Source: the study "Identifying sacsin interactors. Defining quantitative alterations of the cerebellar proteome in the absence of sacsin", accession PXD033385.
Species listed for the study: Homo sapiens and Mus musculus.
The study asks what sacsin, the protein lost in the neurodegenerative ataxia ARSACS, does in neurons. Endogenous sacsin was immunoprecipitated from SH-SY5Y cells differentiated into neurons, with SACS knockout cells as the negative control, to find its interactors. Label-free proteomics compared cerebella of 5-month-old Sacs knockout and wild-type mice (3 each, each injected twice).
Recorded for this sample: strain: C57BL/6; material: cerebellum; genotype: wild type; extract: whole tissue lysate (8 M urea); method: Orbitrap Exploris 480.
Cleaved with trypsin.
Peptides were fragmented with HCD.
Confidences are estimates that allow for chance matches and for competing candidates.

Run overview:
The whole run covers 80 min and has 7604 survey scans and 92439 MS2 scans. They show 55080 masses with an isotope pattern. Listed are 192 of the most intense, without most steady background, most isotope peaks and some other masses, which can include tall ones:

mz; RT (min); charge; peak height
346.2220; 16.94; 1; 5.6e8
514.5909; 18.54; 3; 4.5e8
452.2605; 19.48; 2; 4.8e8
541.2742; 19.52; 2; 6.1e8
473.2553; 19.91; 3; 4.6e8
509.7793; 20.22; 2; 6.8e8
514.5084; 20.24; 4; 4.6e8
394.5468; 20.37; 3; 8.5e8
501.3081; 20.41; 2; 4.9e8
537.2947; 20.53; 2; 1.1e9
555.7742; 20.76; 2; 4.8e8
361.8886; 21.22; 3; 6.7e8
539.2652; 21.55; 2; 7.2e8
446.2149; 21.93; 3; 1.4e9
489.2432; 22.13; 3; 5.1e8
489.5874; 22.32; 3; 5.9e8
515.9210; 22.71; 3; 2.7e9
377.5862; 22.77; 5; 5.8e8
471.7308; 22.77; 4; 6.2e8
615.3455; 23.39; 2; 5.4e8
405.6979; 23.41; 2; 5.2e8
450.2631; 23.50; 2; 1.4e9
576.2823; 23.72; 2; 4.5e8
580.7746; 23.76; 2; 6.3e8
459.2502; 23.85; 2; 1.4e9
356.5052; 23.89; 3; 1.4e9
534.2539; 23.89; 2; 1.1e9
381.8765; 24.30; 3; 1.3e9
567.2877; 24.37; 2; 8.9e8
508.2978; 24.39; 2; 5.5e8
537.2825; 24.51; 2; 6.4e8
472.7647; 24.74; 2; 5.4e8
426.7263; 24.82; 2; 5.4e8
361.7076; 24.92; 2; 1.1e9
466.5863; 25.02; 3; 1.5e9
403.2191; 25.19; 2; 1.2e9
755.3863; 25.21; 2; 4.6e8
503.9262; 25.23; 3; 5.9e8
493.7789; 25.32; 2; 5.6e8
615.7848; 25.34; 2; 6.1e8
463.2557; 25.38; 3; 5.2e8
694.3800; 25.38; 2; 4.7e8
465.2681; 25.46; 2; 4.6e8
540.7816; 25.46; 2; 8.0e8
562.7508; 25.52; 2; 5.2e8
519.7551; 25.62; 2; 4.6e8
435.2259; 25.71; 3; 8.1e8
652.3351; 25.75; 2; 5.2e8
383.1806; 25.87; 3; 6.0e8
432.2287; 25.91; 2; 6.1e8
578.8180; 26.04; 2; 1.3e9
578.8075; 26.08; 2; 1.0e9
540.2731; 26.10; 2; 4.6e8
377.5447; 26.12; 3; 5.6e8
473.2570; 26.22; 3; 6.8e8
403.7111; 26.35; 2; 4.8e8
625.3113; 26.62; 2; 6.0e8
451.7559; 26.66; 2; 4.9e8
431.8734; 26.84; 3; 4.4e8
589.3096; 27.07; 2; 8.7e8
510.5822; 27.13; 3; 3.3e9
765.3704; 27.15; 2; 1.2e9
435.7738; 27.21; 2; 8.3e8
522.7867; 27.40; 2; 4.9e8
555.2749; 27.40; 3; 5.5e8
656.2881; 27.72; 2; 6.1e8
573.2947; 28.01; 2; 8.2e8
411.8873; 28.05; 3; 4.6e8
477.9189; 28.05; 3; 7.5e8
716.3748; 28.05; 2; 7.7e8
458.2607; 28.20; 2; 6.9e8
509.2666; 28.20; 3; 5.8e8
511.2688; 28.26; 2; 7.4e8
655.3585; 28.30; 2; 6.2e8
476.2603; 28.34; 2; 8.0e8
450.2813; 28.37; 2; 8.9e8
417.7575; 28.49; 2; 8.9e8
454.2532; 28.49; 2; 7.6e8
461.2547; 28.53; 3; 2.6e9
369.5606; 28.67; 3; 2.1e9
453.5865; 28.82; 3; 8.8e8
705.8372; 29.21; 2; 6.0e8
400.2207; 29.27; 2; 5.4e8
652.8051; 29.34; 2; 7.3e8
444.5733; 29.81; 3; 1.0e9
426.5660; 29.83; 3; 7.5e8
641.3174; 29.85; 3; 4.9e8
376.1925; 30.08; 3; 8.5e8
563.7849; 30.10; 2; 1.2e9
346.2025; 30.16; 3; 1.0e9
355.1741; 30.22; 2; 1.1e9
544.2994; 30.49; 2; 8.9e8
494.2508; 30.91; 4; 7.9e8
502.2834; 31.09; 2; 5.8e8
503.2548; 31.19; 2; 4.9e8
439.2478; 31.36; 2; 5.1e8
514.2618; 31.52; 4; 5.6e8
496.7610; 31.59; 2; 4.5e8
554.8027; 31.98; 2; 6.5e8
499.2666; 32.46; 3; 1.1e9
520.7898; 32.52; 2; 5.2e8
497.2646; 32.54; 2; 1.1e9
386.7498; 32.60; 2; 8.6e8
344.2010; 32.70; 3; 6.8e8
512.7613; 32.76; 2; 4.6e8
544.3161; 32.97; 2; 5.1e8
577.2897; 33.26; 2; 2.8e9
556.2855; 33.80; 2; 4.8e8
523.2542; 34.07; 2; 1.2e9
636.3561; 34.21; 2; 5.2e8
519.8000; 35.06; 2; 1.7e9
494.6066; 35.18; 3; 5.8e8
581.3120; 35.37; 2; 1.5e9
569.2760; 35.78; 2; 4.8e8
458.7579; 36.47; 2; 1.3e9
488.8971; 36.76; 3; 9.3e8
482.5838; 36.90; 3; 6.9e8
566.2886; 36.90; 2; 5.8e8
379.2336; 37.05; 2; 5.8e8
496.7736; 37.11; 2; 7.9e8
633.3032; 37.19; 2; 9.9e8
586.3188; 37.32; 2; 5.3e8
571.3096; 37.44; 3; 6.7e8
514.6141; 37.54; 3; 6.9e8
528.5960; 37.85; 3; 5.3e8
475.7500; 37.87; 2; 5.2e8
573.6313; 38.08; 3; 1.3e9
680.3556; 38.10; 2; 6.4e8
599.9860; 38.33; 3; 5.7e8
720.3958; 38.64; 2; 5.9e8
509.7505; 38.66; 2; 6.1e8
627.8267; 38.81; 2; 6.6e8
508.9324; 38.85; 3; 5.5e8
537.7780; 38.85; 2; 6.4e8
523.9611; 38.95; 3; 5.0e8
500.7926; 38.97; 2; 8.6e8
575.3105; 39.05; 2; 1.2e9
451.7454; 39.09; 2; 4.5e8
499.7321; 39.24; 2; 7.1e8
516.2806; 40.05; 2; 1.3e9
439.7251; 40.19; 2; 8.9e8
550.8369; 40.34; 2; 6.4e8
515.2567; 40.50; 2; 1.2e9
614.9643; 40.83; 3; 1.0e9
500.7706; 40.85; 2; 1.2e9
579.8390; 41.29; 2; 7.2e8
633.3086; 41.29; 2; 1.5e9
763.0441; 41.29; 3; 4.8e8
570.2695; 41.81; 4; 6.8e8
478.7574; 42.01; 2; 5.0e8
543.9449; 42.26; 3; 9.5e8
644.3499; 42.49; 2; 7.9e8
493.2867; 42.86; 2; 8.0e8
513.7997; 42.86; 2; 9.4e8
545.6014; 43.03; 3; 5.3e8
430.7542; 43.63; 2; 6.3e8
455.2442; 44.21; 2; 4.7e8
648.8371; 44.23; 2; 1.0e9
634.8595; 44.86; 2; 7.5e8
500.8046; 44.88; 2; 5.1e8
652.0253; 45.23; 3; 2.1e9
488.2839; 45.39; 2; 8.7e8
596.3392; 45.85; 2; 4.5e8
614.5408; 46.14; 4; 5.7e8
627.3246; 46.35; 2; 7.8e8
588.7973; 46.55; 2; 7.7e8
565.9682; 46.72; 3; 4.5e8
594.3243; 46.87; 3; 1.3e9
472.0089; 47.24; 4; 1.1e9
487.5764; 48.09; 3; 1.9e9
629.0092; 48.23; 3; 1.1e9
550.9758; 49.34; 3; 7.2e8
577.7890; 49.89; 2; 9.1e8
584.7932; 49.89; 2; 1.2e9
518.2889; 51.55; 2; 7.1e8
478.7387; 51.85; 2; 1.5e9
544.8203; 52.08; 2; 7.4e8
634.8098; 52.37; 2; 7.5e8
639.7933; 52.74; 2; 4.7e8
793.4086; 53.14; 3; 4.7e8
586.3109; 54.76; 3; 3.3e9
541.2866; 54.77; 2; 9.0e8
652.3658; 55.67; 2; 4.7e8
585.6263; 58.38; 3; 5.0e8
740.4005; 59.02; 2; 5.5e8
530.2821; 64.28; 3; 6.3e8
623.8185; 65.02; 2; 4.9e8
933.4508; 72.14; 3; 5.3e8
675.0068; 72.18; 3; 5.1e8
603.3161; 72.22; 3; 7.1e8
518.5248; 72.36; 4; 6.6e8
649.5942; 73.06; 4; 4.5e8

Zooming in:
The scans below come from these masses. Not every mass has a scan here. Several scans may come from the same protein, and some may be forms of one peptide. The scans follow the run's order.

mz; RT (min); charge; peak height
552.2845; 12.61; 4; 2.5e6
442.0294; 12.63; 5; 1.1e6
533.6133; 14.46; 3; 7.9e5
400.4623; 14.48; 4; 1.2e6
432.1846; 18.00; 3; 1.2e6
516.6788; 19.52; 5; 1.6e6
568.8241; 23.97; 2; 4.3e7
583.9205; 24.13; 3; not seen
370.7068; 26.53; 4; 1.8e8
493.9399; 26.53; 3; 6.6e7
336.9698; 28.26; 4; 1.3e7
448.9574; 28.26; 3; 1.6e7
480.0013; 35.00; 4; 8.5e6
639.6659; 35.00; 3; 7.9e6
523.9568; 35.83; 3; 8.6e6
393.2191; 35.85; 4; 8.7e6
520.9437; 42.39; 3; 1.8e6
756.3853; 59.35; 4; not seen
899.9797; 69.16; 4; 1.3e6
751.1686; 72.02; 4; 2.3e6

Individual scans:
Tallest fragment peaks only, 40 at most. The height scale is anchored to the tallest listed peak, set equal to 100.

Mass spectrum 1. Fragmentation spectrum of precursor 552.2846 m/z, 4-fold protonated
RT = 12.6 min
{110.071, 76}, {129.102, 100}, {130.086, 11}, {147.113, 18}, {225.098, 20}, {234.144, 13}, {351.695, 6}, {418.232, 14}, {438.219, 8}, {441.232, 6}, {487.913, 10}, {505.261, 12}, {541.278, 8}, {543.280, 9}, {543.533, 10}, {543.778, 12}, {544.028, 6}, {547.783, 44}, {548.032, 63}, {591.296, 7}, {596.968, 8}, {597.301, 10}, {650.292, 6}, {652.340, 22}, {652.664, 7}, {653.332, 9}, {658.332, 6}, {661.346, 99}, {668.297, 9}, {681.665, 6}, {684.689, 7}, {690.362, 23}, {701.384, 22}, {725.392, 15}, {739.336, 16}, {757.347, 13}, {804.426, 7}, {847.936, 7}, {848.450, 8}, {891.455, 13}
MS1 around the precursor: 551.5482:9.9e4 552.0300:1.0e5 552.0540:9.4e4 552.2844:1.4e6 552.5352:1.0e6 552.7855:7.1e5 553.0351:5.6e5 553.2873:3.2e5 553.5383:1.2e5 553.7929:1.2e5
Candidate: HSSLSSSAKPERHTPVSPSSK (confident)
Labelled peaks: [(110.071, "imm(H)"), (129.102, "y1-H2O"), (130.086, "y1-NH3"), (147.113, "y1"), (225.098, "b2"), (234.144, "y2"), (418.232, "y4"), (441.232, "y12(3+)"), (505.261, "y5"), (547.783, "parent-H2O(4+)"), (548.032, "parent-NH3(4+)"), (596.968, "b17(3+)"), (597.301, "b17(3+) M+1"), (652.340, "y12-H2O(2+)"), (658.332, "b19(3+)"), (661.346, "y12(2+)"), (668.297, "b7-H2O"), (690.362, "y20(3+)"), (701.384, "y7"), (725.392, "y13(2+)"), (739.336, "b8-H2O"), (757.347, "b8"), (804.426, "y15(2+)"), (847.936, "y16(2+)"), (891.455, "y17(2+)")]

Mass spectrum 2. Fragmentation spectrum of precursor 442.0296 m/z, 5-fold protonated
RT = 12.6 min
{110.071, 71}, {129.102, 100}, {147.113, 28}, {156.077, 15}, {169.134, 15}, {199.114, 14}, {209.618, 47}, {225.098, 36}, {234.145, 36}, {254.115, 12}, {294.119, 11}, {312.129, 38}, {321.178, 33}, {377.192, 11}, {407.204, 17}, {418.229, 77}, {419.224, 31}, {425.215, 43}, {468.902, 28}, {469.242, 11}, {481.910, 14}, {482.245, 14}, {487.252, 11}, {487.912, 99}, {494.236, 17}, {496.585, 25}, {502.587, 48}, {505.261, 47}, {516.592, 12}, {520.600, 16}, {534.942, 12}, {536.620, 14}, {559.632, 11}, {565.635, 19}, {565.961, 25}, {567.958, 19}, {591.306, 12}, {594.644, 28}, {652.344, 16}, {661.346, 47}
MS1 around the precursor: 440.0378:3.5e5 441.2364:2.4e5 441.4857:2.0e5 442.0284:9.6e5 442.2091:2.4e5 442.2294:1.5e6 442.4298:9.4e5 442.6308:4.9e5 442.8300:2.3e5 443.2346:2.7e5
Same neutral mass as scan 1, at another charge and at about the same time. Recurring here: that scan's b2, y1, y2, y4, y5 and y12(2+).
Candidate: HSSLSSSAKPERHTPVSPSSK (confident)
Labelled peaks: [(110.071, "imm(H)"), (129.102, "y1-H2O"), (147.113, "y1"), (209.618, "y4(2+)"), (225.098, "b2"), (234.145, "y2"), (294.119, "b3-H2O"), (312.129, "b3"), (321.178, "y3"), (407.204, "b4-H2O"), (418.229, "y4"), (425.215, "b4"), (468.902, "b13(3+)"), (487.252, "y5-H2O"), (494.236, "b5-H2O"), (502.587, "b14(3+)"), (505.261, "y5"), (534.942, "b15(3+)"), (536.620, "y15(3+)"), (565.635, "y16(3+)"), (567.958, "b16(3+)"), (594.644, "y17(3+)"), (652.344, "y12-H2O(2+)"), (661.346, "y12(2+)")]

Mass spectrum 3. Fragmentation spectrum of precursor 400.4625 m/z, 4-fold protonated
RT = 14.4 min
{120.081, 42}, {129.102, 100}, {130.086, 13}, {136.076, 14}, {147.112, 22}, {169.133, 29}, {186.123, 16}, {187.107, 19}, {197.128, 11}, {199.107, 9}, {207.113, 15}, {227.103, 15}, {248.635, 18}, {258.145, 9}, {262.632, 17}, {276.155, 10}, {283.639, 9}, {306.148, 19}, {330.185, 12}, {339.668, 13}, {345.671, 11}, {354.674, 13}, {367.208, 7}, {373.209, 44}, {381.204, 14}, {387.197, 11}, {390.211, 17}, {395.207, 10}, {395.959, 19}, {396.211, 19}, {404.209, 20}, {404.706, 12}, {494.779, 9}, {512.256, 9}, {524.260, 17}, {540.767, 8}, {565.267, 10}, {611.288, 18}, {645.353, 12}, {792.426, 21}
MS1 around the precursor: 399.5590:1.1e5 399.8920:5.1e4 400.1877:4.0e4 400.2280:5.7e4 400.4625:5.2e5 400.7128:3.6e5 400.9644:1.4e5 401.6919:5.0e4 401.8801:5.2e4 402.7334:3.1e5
Candidate: TERHSPVFSGKPEK (confident)
Labelled peaks: [(120.081, "imm(F)"), (129.102, "y1-H2O"), (130.086, "y1-NH3"), (147.112, "y1"), (169.133, "PV-CO internal"), (186.123, "GK internal"), (187.107, "y3(2+)"), (197.128, "PV internal"), (199.107, "PE-CO internal"), (227.103, "PE internal"), (258.145, "y2-H2O"), (262.632, "b4(2+)"), (276.155, "y2"), (306.148, "b5(2+)"), (330.185, "y9(3+)"), (345.671, "b6-H2O(2+)"), (354.674, "b6(2+)"), (373.209, "y3"), (387.197, "b3"), (395.207, "b7-H2O(2+)"), (395.959, "parent-H2O(4+)"), (396.211, "parent-NH3(4+)"), (404.209, "b7(2+)"), (494.779, "y9(2+)"), (512.256, "b9-H2O(2+)"), (524.260, "b4"), (540.767, "b10-H2O(2+)"), (611.288, "b5"), (645.353, "y6"), (792.426, "y7")]

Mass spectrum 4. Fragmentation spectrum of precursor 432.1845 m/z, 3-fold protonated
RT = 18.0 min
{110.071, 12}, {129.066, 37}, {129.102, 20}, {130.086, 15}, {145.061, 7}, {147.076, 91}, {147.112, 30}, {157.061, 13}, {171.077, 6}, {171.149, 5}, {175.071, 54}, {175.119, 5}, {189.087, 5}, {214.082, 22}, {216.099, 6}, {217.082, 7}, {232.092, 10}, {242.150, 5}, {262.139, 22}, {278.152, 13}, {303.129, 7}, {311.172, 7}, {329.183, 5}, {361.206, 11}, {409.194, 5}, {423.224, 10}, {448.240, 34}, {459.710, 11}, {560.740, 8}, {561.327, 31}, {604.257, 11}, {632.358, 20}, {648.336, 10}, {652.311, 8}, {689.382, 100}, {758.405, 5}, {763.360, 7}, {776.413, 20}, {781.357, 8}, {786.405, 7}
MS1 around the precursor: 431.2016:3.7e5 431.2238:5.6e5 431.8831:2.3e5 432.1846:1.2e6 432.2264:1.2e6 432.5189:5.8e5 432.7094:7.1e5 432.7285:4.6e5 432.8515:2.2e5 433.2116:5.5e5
Candidate: SSSDHEATAMMK (confident)
Labelled peaks: [(110.071, "imm(H)"), (129.102, "y1-H2O"), (130.086, "y1-NH3"), (147.076, "a2"), (147.112, "y1"), (157.061, "b2-H2O"), (175.071, "b2"), (278.152, "y2"), (409.194, "y3"), (459.710, "y8(2+)"), (560.740, "y10(2+)"), (604.257, "y11(2+)"), (652.311, "y6"), (781.357, "y7")]
Another precursor seems to contribute: SSGALSVDK, charge 2, m/z 432.23; its peaks: b3 232.092, y2 262.139, b4 303.129, y3 361.206, y4 448.240, y5 561.327, y6 632.358, y7 689.382, y8 776.413

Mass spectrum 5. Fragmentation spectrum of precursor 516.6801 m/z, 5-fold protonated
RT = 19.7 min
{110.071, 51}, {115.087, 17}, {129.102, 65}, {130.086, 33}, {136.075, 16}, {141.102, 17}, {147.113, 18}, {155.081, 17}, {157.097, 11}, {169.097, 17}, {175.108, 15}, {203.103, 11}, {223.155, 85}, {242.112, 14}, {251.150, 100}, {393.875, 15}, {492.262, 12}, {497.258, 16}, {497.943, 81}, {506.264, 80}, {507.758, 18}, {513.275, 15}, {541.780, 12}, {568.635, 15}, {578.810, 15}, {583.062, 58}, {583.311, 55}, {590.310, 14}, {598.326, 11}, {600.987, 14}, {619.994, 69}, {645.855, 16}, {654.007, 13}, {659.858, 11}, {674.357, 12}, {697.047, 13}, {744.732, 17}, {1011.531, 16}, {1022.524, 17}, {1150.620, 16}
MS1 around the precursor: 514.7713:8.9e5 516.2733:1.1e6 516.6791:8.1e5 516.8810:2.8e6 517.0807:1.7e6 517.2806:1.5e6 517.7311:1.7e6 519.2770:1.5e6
Candidate: HLPGSPSIRTPEKPAPGSATGKHEK (fairly confident)
Labelled peaks: [(110.071, "imm(H)"), (129.102, "y1-H2O"), (130.086, "y1-NH3"), (141.102, "PA-CO internal"), (147.113, "y1"), (155.081, "PG internal"), (169.097, "PA internal"), (223.155, "a2"), (242.112, "PGS internal"), (251.150, "b2"), (393.875, "y12(3+)"), (492.262, "b5"), (497.258, "y10-H2O(2+)"), (506.264, "y10(2+)"), (513.275, "parent-NH3(5+)"), (541.780, "y11(2+)"), (590.310, "y12(2+)"), (598.326, "y5"), (645.855, "y13-NH3(2+)"), (744.732, "y22(3+)"), (1011.531, "y10")]

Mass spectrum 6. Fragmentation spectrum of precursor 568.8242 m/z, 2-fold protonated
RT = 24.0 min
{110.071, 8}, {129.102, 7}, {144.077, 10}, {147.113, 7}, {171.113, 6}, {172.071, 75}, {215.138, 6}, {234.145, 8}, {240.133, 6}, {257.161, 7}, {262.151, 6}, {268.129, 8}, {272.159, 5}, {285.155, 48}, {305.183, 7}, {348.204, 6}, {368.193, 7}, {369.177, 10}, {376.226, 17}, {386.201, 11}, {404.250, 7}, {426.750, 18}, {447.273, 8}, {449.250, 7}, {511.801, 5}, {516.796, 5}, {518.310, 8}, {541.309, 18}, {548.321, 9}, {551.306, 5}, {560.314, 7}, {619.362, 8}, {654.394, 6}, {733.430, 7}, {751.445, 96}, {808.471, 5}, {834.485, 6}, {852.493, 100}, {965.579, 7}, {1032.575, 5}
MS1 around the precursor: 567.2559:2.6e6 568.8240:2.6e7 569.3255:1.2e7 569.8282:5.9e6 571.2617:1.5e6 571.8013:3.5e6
Candidate: NGITPLHVASK (confident)
Labelled peaks: [(110.071, "imm(H)"), (129.102, "y1-H2O"), (144.077, "a2"), (147.113, "y1"), (171.113, "GI internal"), (172.071, "b2"), (215.138, "IT internal"), (234.145, "y2"), (257.161, "a3"), (262.151, "y5-H2O(2+)"), (268.129, "b3-NH3"), (272.159, "GIT internal"), (285.155, "b3"), (305.183, "y3"), (348.204, "PLH internal"), (368.193, "b4-H2O"), (369.177, "b4-NH3"), (376.226, "y7(2+)"), (386.201, "b4"), (404.250, "y4"), (426.750, "y8(2+)"), (447.273, "PLHV internal"), (449.250, "TPLH internal"), (511.801, "y10(2+)"), (518.310, "PLHVA internal"), (541.309, "y5"), (560.314, "parent-NH3(2+)"), (654.394, "y6"), (733.430, "y7-H2O"), (751.445, "y7"), (834.485, "y8-H2O"), (852.493, "y8"), (965.579, "y9")]

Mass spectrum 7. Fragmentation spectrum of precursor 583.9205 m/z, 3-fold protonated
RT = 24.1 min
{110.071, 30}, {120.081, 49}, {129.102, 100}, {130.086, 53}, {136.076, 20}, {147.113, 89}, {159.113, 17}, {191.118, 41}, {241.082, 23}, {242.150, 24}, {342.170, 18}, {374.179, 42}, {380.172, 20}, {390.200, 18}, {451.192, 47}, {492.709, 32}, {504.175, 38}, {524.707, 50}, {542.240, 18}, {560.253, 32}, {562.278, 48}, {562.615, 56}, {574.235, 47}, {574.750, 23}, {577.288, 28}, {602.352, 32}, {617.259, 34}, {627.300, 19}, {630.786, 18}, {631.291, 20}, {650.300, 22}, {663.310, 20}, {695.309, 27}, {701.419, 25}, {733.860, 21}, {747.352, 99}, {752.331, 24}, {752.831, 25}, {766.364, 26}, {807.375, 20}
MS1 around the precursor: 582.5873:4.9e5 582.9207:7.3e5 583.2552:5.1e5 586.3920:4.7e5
Candidate: MNEEIQEEPATSEDK (fairly confident)
Labelled peaks: [(129.102, "y1-H2O"), (130.086, "y1-NH3"), (147.113, "y1"), (374.179, "y7(2+)"), (504.175, "b4"), (617.259, "b5"), (650.300, "y6"), (747.352, "y7"), (752.831, "y13(2+)")]

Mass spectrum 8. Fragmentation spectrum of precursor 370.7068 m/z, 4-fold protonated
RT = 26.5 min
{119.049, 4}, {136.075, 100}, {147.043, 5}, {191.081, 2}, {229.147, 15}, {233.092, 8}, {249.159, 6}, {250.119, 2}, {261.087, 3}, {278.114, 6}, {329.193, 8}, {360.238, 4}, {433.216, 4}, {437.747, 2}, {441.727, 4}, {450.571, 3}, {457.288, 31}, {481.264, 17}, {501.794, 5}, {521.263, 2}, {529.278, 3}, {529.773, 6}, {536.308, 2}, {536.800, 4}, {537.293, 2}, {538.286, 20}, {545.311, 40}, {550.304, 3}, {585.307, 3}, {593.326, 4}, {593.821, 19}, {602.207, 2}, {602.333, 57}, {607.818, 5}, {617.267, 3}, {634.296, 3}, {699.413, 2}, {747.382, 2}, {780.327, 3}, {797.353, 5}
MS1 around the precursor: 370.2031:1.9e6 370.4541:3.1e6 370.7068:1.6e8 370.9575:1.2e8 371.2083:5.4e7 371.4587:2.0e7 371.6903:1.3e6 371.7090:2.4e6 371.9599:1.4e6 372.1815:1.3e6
Candidate: IYNSFRELPGRK (confident)
Labelled peaks: [(136.075, "imm(Y)"), (229.147, "y4(2+)"), (249.159, "a2"), (250.119, "YN-CO internal"), (278.114, "YN internal"), (360.238, "y3"), (433.216, "FRE internal"), (457.288, "y4"), (501.794, "y8(2+)"), (536.308, "y9-H2O(2+)"), (536.800, "y9-NH3(2+)"), (545.311, "y9(2+)"), (593.326, "y10-H2O(2+)"), (593.821, "y10-NH3(2+)"), (602.333, "y10(2+)"), (699.413, "y6")]

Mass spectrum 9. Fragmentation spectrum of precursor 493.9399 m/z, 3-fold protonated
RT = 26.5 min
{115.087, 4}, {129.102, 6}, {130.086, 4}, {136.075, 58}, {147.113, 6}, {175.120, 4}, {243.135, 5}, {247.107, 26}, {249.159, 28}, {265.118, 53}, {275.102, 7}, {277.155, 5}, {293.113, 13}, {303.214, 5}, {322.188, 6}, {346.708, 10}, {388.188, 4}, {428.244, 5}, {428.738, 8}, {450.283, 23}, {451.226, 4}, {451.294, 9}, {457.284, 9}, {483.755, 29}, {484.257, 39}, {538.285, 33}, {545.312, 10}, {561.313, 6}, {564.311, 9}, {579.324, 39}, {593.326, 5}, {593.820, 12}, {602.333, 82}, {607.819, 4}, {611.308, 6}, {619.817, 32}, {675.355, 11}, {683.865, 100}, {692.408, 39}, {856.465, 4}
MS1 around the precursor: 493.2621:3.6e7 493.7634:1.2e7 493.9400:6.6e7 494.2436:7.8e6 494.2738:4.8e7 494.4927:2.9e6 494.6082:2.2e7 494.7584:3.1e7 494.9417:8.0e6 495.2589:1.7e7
Same neutral mass as scan 8, in a different charge state and at about the same time. Recurring here: that scan's y4, y9(2+) and y10(2+).
Candidate: IYNSFRELPGRK (confident)
Labelled peaks: [(129.102, "y1-H2O"), (130.086, "y1-NH3"), (136.075, "imm(Y)"), (147.113, "y1"), (243.135, "EL internal"), (249.159, "a2"), (277.155, "b2"), (303.214, "y2"), (457.284, "y4"), (545.312, "y9(2+)"), (593.326, "y10-H2O(2+)"), (593.820, "y10-NH3(2+)"), (602.333, "y10(2+)"), (675.355, "y11-NH3(2+)"), (683.865, "y11(2+)")]

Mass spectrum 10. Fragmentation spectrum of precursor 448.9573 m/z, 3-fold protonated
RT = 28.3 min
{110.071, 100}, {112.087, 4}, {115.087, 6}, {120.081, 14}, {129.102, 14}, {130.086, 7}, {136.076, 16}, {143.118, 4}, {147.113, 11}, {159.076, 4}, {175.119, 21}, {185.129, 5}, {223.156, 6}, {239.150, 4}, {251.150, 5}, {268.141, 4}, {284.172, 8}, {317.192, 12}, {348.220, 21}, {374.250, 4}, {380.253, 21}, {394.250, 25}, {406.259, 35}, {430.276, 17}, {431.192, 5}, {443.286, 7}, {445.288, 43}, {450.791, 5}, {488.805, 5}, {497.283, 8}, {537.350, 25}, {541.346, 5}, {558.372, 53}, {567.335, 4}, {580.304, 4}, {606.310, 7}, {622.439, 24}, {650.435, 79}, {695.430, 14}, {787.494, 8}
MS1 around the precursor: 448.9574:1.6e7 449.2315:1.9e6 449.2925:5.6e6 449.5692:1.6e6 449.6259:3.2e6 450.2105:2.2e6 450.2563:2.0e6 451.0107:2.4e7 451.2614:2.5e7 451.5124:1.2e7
Candidate: VRLPALHIAARK (confident)
Labelled peaks: [(110.071, "imm(H)"), (112.087, "imm(R-NH3)"), (120.081, "b2-NH3(2+)"), (129.102, "y1-H2O"), (130.086, "y1-NH3"), (147.113, "y1"), (185.129, "AL internal"), (223.156, "LH-CO internal"), (239.150, "b2-NH3"), (251.150, "LH internal"), (348.220, "y6(2+)"), (374.250, "y3"), (394.250, "b7(2+)"), (443.286, "parent-NH3(3+)"), (445.288, "y4"), (450.791, "b8(2+)"), (488.805, "y9(2+)"), (537.350, "b5"), (541.346, "y5-NH3"), (558.372, "y5"), (622.439, "a6"), (650.435, "b6"), (695.430, "y6"), (787.494, "b7")]

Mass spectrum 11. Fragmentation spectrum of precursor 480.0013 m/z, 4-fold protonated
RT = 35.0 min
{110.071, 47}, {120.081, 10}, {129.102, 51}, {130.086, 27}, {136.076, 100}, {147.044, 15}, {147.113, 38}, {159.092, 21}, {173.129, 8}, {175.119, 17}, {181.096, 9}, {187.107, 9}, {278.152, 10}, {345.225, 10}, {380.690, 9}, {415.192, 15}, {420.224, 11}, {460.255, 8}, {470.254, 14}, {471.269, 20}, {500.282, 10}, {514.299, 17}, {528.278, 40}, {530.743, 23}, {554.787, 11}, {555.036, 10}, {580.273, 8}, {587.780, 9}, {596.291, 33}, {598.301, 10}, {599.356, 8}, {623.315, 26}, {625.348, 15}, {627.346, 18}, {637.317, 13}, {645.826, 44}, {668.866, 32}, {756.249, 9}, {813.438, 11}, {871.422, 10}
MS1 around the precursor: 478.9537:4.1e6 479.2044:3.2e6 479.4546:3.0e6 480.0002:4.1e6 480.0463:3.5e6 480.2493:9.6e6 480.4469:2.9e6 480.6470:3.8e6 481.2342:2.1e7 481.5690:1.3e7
Candidate: ERELVVLRSENGDSWK (fairly confident)
Labelled peaks: [(129.102, "y1-H2O"), (130.086, "y1-NH3"), (147.113, "y1"), (159.092, "imm(W)"), (415.192, "b3"), (420.224, "y3"), (500.282, "a4"), (528.278, "b4"), (530.743, "y9-H2O(2+)"), (587.780, "y10-NH3(2+)"), (596.291, "y10(2+)"), (627.346, "b5"), (637.317, "y11-NH3(2+)"), (645.826, "y11(2+)")]

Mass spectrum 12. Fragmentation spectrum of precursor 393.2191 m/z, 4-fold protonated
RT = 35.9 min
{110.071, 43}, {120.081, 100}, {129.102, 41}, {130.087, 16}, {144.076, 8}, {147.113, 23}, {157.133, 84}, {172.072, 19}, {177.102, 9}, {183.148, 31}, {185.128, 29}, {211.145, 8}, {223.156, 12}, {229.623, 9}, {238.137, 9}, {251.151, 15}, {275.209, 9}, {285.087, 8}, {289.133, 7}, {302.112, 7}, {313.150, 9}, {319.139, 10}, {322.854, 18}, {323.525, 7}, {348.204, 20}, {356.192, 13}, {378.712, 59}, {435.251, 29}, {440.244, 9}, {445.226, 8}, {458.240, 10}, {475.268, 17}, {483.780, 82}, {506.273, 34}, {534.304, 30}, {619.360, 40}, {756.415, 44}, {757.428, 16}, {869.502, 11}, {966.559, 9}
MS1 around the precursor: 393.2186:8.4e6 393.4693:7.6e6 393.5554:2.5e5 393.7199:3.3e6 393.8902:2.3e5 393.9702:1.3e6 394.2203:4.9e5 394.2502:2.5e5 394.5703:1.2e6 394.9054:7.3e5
Candidate: ALNGFTPLHIAC(cam)KK (confident)
Labelled peaks: [(110.071, "imm(H)"), (120.081, "imm(F)"), (129.102, "y1-H2O"), (130.087, "y1-NH3"), (144.076, "NG-CO internal"), (147.113, "y1"), (157.133, "a2"), (172.072, "NG internal"), (183.148, "PL-CO internal"), (185.128, "b2"), (211.145, "PL internal"), (223.156, "LH-CO internal"), (251.151, "LH internal"), (275.209, "y2"), (289.133, "C(cam)K internal"), (319.139, "NGF internal"), (322.854, "y8(3+)"), (348.204, "PLH internal"), (356.192, "b4"), (378.712, "y6(2+)"), (435.251, "y7(2+)"), (475.268, "y8-NH3(2+)"), (483.780, "y8(2+)"), (506.273, "y4"), (534.304, "y9(2+)"), (619.360, "y5"), (756.415, "y6"), (869.502, "y7"), (966.559, "y8")]

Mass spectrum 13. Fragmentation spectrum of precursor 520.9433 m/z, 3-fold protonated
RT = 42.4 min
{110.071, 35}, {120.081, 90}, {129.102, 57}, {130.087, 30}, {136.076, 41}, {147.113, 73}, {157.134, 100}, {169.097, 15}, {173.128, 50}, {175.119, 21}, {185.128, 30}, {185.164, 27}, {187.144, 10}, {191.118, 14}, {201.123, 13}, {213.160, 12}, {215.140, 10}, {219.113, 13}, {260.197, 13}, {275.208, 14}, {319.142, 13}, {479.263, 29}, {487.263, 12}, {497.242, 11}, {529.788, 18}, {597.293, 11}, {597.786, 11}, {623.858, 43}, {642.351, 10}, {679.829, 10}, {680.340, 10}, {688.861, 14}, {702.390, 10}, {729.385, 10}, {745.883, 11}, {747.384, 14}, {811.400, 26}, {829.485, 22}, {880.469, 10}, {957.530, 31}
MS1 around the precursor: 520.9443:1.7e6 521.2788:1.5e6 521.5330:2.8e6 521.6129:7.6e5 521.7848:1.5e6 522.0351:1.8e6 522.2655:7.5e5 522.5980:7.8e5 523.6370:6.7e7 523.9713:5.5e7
Compared with scan 12, this peptide measures about 9.04 Da lighter. The peaks in common include that scan's b2, y1 and y2. Moved by the same mass, divided by the ion's charge: scan 12's y4 to 497.242, y6 to 747.384, y8 to 957.530, y8(2+) to 479.263, y9(2+) to 529.788.
Candidate: ALNGFTPLHIAC(triox)KK (fairly confident)
Labelled peaks: [(110.071, "imm(H)"), (120.081, "imm(F)"), (129.102, "y1-H2O"), (130.087, "y1-NH3"), (147.113, "y1"), (157.134, "a2"), (185.128, "b2"), (275.208, "y2"), (319.142, "NGF internal"), (479.263, "y8(2+)"), (497.242, "y4"), (529.788, "y9(2+)"), (680.340, "y12-NH3(2+)"), (688.861, "y12(2+)"), (747.384, "y6"), (957.530, "y8")]

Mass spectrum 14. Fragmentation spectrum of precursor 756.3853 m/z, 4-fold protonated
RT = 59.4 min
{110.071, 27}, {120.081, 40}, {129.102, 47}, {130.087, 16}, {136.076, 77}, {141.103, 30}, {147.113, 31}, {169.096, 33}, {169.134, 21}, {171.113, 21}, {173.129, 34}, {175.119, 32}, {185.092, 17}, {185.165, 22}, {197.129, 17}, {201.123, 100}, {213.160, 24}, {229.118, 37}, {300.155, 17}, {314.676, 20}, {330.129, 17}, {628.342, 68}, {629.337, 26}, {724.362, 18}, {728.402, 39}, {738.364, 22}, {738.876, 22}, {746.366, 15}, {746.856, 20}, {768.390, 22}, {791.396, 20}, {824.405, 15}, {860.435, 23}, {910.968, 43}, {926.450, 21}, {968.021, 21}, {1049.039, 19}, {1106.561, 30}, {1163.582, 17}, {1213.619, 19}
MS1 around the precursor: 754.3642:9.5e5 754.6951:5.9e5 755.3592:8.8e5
Candidate: APVDDVTLDYLTALHVAAHC(cam)GHYRVTK (fairly confident)
Labelled peaks: [(110.071, "imm(H)"), (129.102, "y1-H2O"), (130.087, "y1-NH3"), (136.076, "imm(Y)"), (141.103, "a2"), (147.113, "y1"), (169.096, "b2"), (330.129, "VDD internal"), (768.390, "y13(2+)"), (860.435, "y15(2+)"), (910.968, "y16(2+)"), (926.450, "b9"), (1049.039, "y18(2+)"), (1106.561, "y19(2+)"), (1213.619, "y21(2+)")]

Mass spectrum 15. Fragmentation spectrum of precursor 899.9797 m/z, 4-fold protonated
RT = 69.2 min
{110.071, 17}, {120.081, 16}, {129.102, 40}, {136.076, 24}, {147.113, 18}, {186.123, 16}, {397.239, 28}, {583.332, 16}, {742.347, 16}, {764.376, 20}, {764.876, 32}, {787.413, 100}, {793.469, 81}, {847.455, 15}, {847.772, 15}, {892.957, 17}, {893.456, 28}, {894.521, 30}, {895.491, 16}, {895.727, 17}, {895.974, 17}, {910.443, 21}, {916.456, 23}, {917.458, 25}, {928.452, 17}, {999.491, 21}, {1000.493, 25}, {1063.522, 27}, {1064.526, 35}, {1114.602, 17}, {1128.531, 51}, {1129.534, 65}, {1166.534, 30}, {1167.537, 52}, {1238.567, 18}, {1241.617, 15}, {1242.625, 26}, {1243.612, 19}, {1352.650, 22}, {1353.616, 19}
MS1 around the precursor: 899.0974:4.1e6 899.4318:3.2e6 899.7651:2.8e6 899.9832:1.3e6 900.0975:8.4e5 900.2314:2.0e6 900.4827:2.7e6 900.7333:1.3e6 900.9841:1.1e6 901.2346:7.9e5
Candidate: LGKTEIVQLLLQHMAHPDAATTNGYTPLHISAR (tentative)
Labelled peaks: [(110.071, "imm(H)"), (136.076, "imm(Y)"), (397.239, "y7(2+)"), (583.332, "y5"), (793.469, "y7"), (847.455, "b24(3+)"), (892.957, "y17(2+)"), (893.456, "y17(2+) M+1"), (894.521, "y8"), (895.491, "parent-H2O(4+)"), (895.727, "parent-NH3(4+)"), (895.974, "parent-NH3(4+) M+1"), (1114.602, "y10"), (1242.625, "y23-H2O(2+)")]

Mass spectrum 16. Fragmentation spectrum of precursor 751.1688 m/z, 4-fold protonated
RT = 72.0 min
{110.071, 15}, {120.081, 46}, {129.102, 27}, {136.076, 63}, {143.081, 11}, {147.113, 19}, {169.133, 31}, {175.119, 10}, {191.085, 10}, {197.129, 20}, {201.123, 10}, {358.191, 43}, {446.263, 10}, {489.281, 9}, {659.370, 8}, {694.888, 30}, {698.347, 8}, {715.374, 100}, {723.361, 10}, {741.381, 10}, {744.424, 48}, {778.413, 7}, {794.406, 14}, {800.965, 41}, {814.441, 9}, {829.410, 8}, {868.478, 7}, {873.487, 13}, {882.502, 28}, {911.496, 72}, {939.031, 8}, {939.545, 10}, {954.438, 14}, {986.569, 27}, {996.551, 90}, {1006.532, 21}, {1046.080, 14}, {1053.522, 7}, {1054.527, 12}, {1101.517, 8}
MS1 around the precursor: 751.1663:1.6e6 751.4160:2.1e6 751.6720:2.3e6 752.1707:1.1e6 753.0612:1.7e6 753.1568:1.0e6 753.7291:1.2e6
Candidate: RLTLPEYLPPHAVIYIDVPVPEVQSR (confident)
Labelled peaks: [(110.071, "imm(H)"), (136.076, "imm(Y)"), (169.133, "VP-CO internal"), (175.119, "y1"), (197.129, "VP internal"), (358.191, "y6(2+)"), (489.281, "y4"), (659.370, "b11(2+)"), (694.888, "b12(2+)"), (698.347, "y6-NH3"), (715.374, "y6"), (744.424, "b13(2+)"), (800.965, "b14(2+)"), (814.441, "y7"), (873.487, "b7"), (882.502, "b15(2+)"), (911.496, "y8"), (939.031, "b16(2+)"), (986.569, "b8"), (996.551, "b17(2+)"), (1046.080, "b18(2+)")]

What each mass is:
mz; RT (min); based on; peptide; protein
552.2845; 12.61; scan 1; HSSLSSSAKPERHTPVSPSSK; Ank2
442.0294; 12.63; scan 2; HSSLSSSAKPERHTPVSPSSK; Ank2
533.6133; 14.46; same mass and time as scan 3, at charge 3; TERHSPVFSGKPEK; Ank2
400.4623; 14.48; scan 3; TERHSPVFSGKPEK; Ank2
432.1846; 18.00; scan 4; SSSDHEATAMMK; Atad1
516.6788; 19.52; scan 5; HLPGSPSIRTPEKPAPGSATGKHEK; Ank2
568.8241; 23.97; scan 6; NGITPLHVASK; Ank2
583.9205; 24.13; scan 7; MNEEIQEEPATSEDK; Ank2
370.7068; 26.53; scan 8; IYNSFRELPGRK; Ndufa10
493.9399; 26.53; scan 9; IYNSFRELPGRK; Ndufa10
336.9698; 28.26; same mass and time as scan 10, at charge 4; VRLPALHIAARK; Ank2 (or a close relative)
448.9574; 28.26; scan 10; VRLPALHIAARK; Ank2 (or a close relative)
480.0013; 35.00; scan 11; ERELVVLRSENGDSWK; Ank2
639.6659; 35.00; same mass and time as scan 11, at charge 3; ERELVVLRSENGDSWK; Ank2
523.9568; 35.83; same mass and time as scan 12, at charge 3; ALNGFTPLHIAC(cam)KK; Ank2 (or a close relative)
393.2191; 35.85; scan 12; ALNGFTPLHIAC(cam)KK; Ank2 (or a close relative)
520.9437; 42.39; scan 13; ALNGFTPLHIAC(triox)KK; Ank2 (or a close relative)
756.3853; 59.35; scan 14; APVDDVTLDYLTALHVAAHC(cam)GHYRVTK; Ank2
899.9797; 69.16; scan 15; LGKTEIVQLLLQHMAHPDAATTNGYTPLHISAR (uncertain); Ank2, if the peptide is right
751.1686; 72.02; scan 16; RLTLPEYLPPHAVIYIDVPVPEVQSR; Ndufa10

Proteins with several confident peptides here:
- Scans 1, 2, 3, 5, 6, 7, 10, 11, 12, 13 and 14: 9 peptides of Ankyrin-2 (Ank2, Q8C8R3). These scans cover residues 191-202, 265-275, 356-382, 395-408, 1058-1073, 1791-1811, 1824-1837, 1896-1920 and 2683-2697 of its 3898 residues. 2 of the peptides could also come from a close relative. Scan 15 may belong here too.
- Scans 8, 9 and 16: 2 peptides of NADH dehydrogenase [ubiquinone] 1 alpha subcomplex subunit 10, mitochondrial (Ndufa10, Q99LC3). These scans cover residues 192-217 and 327-338 of its 355 residues.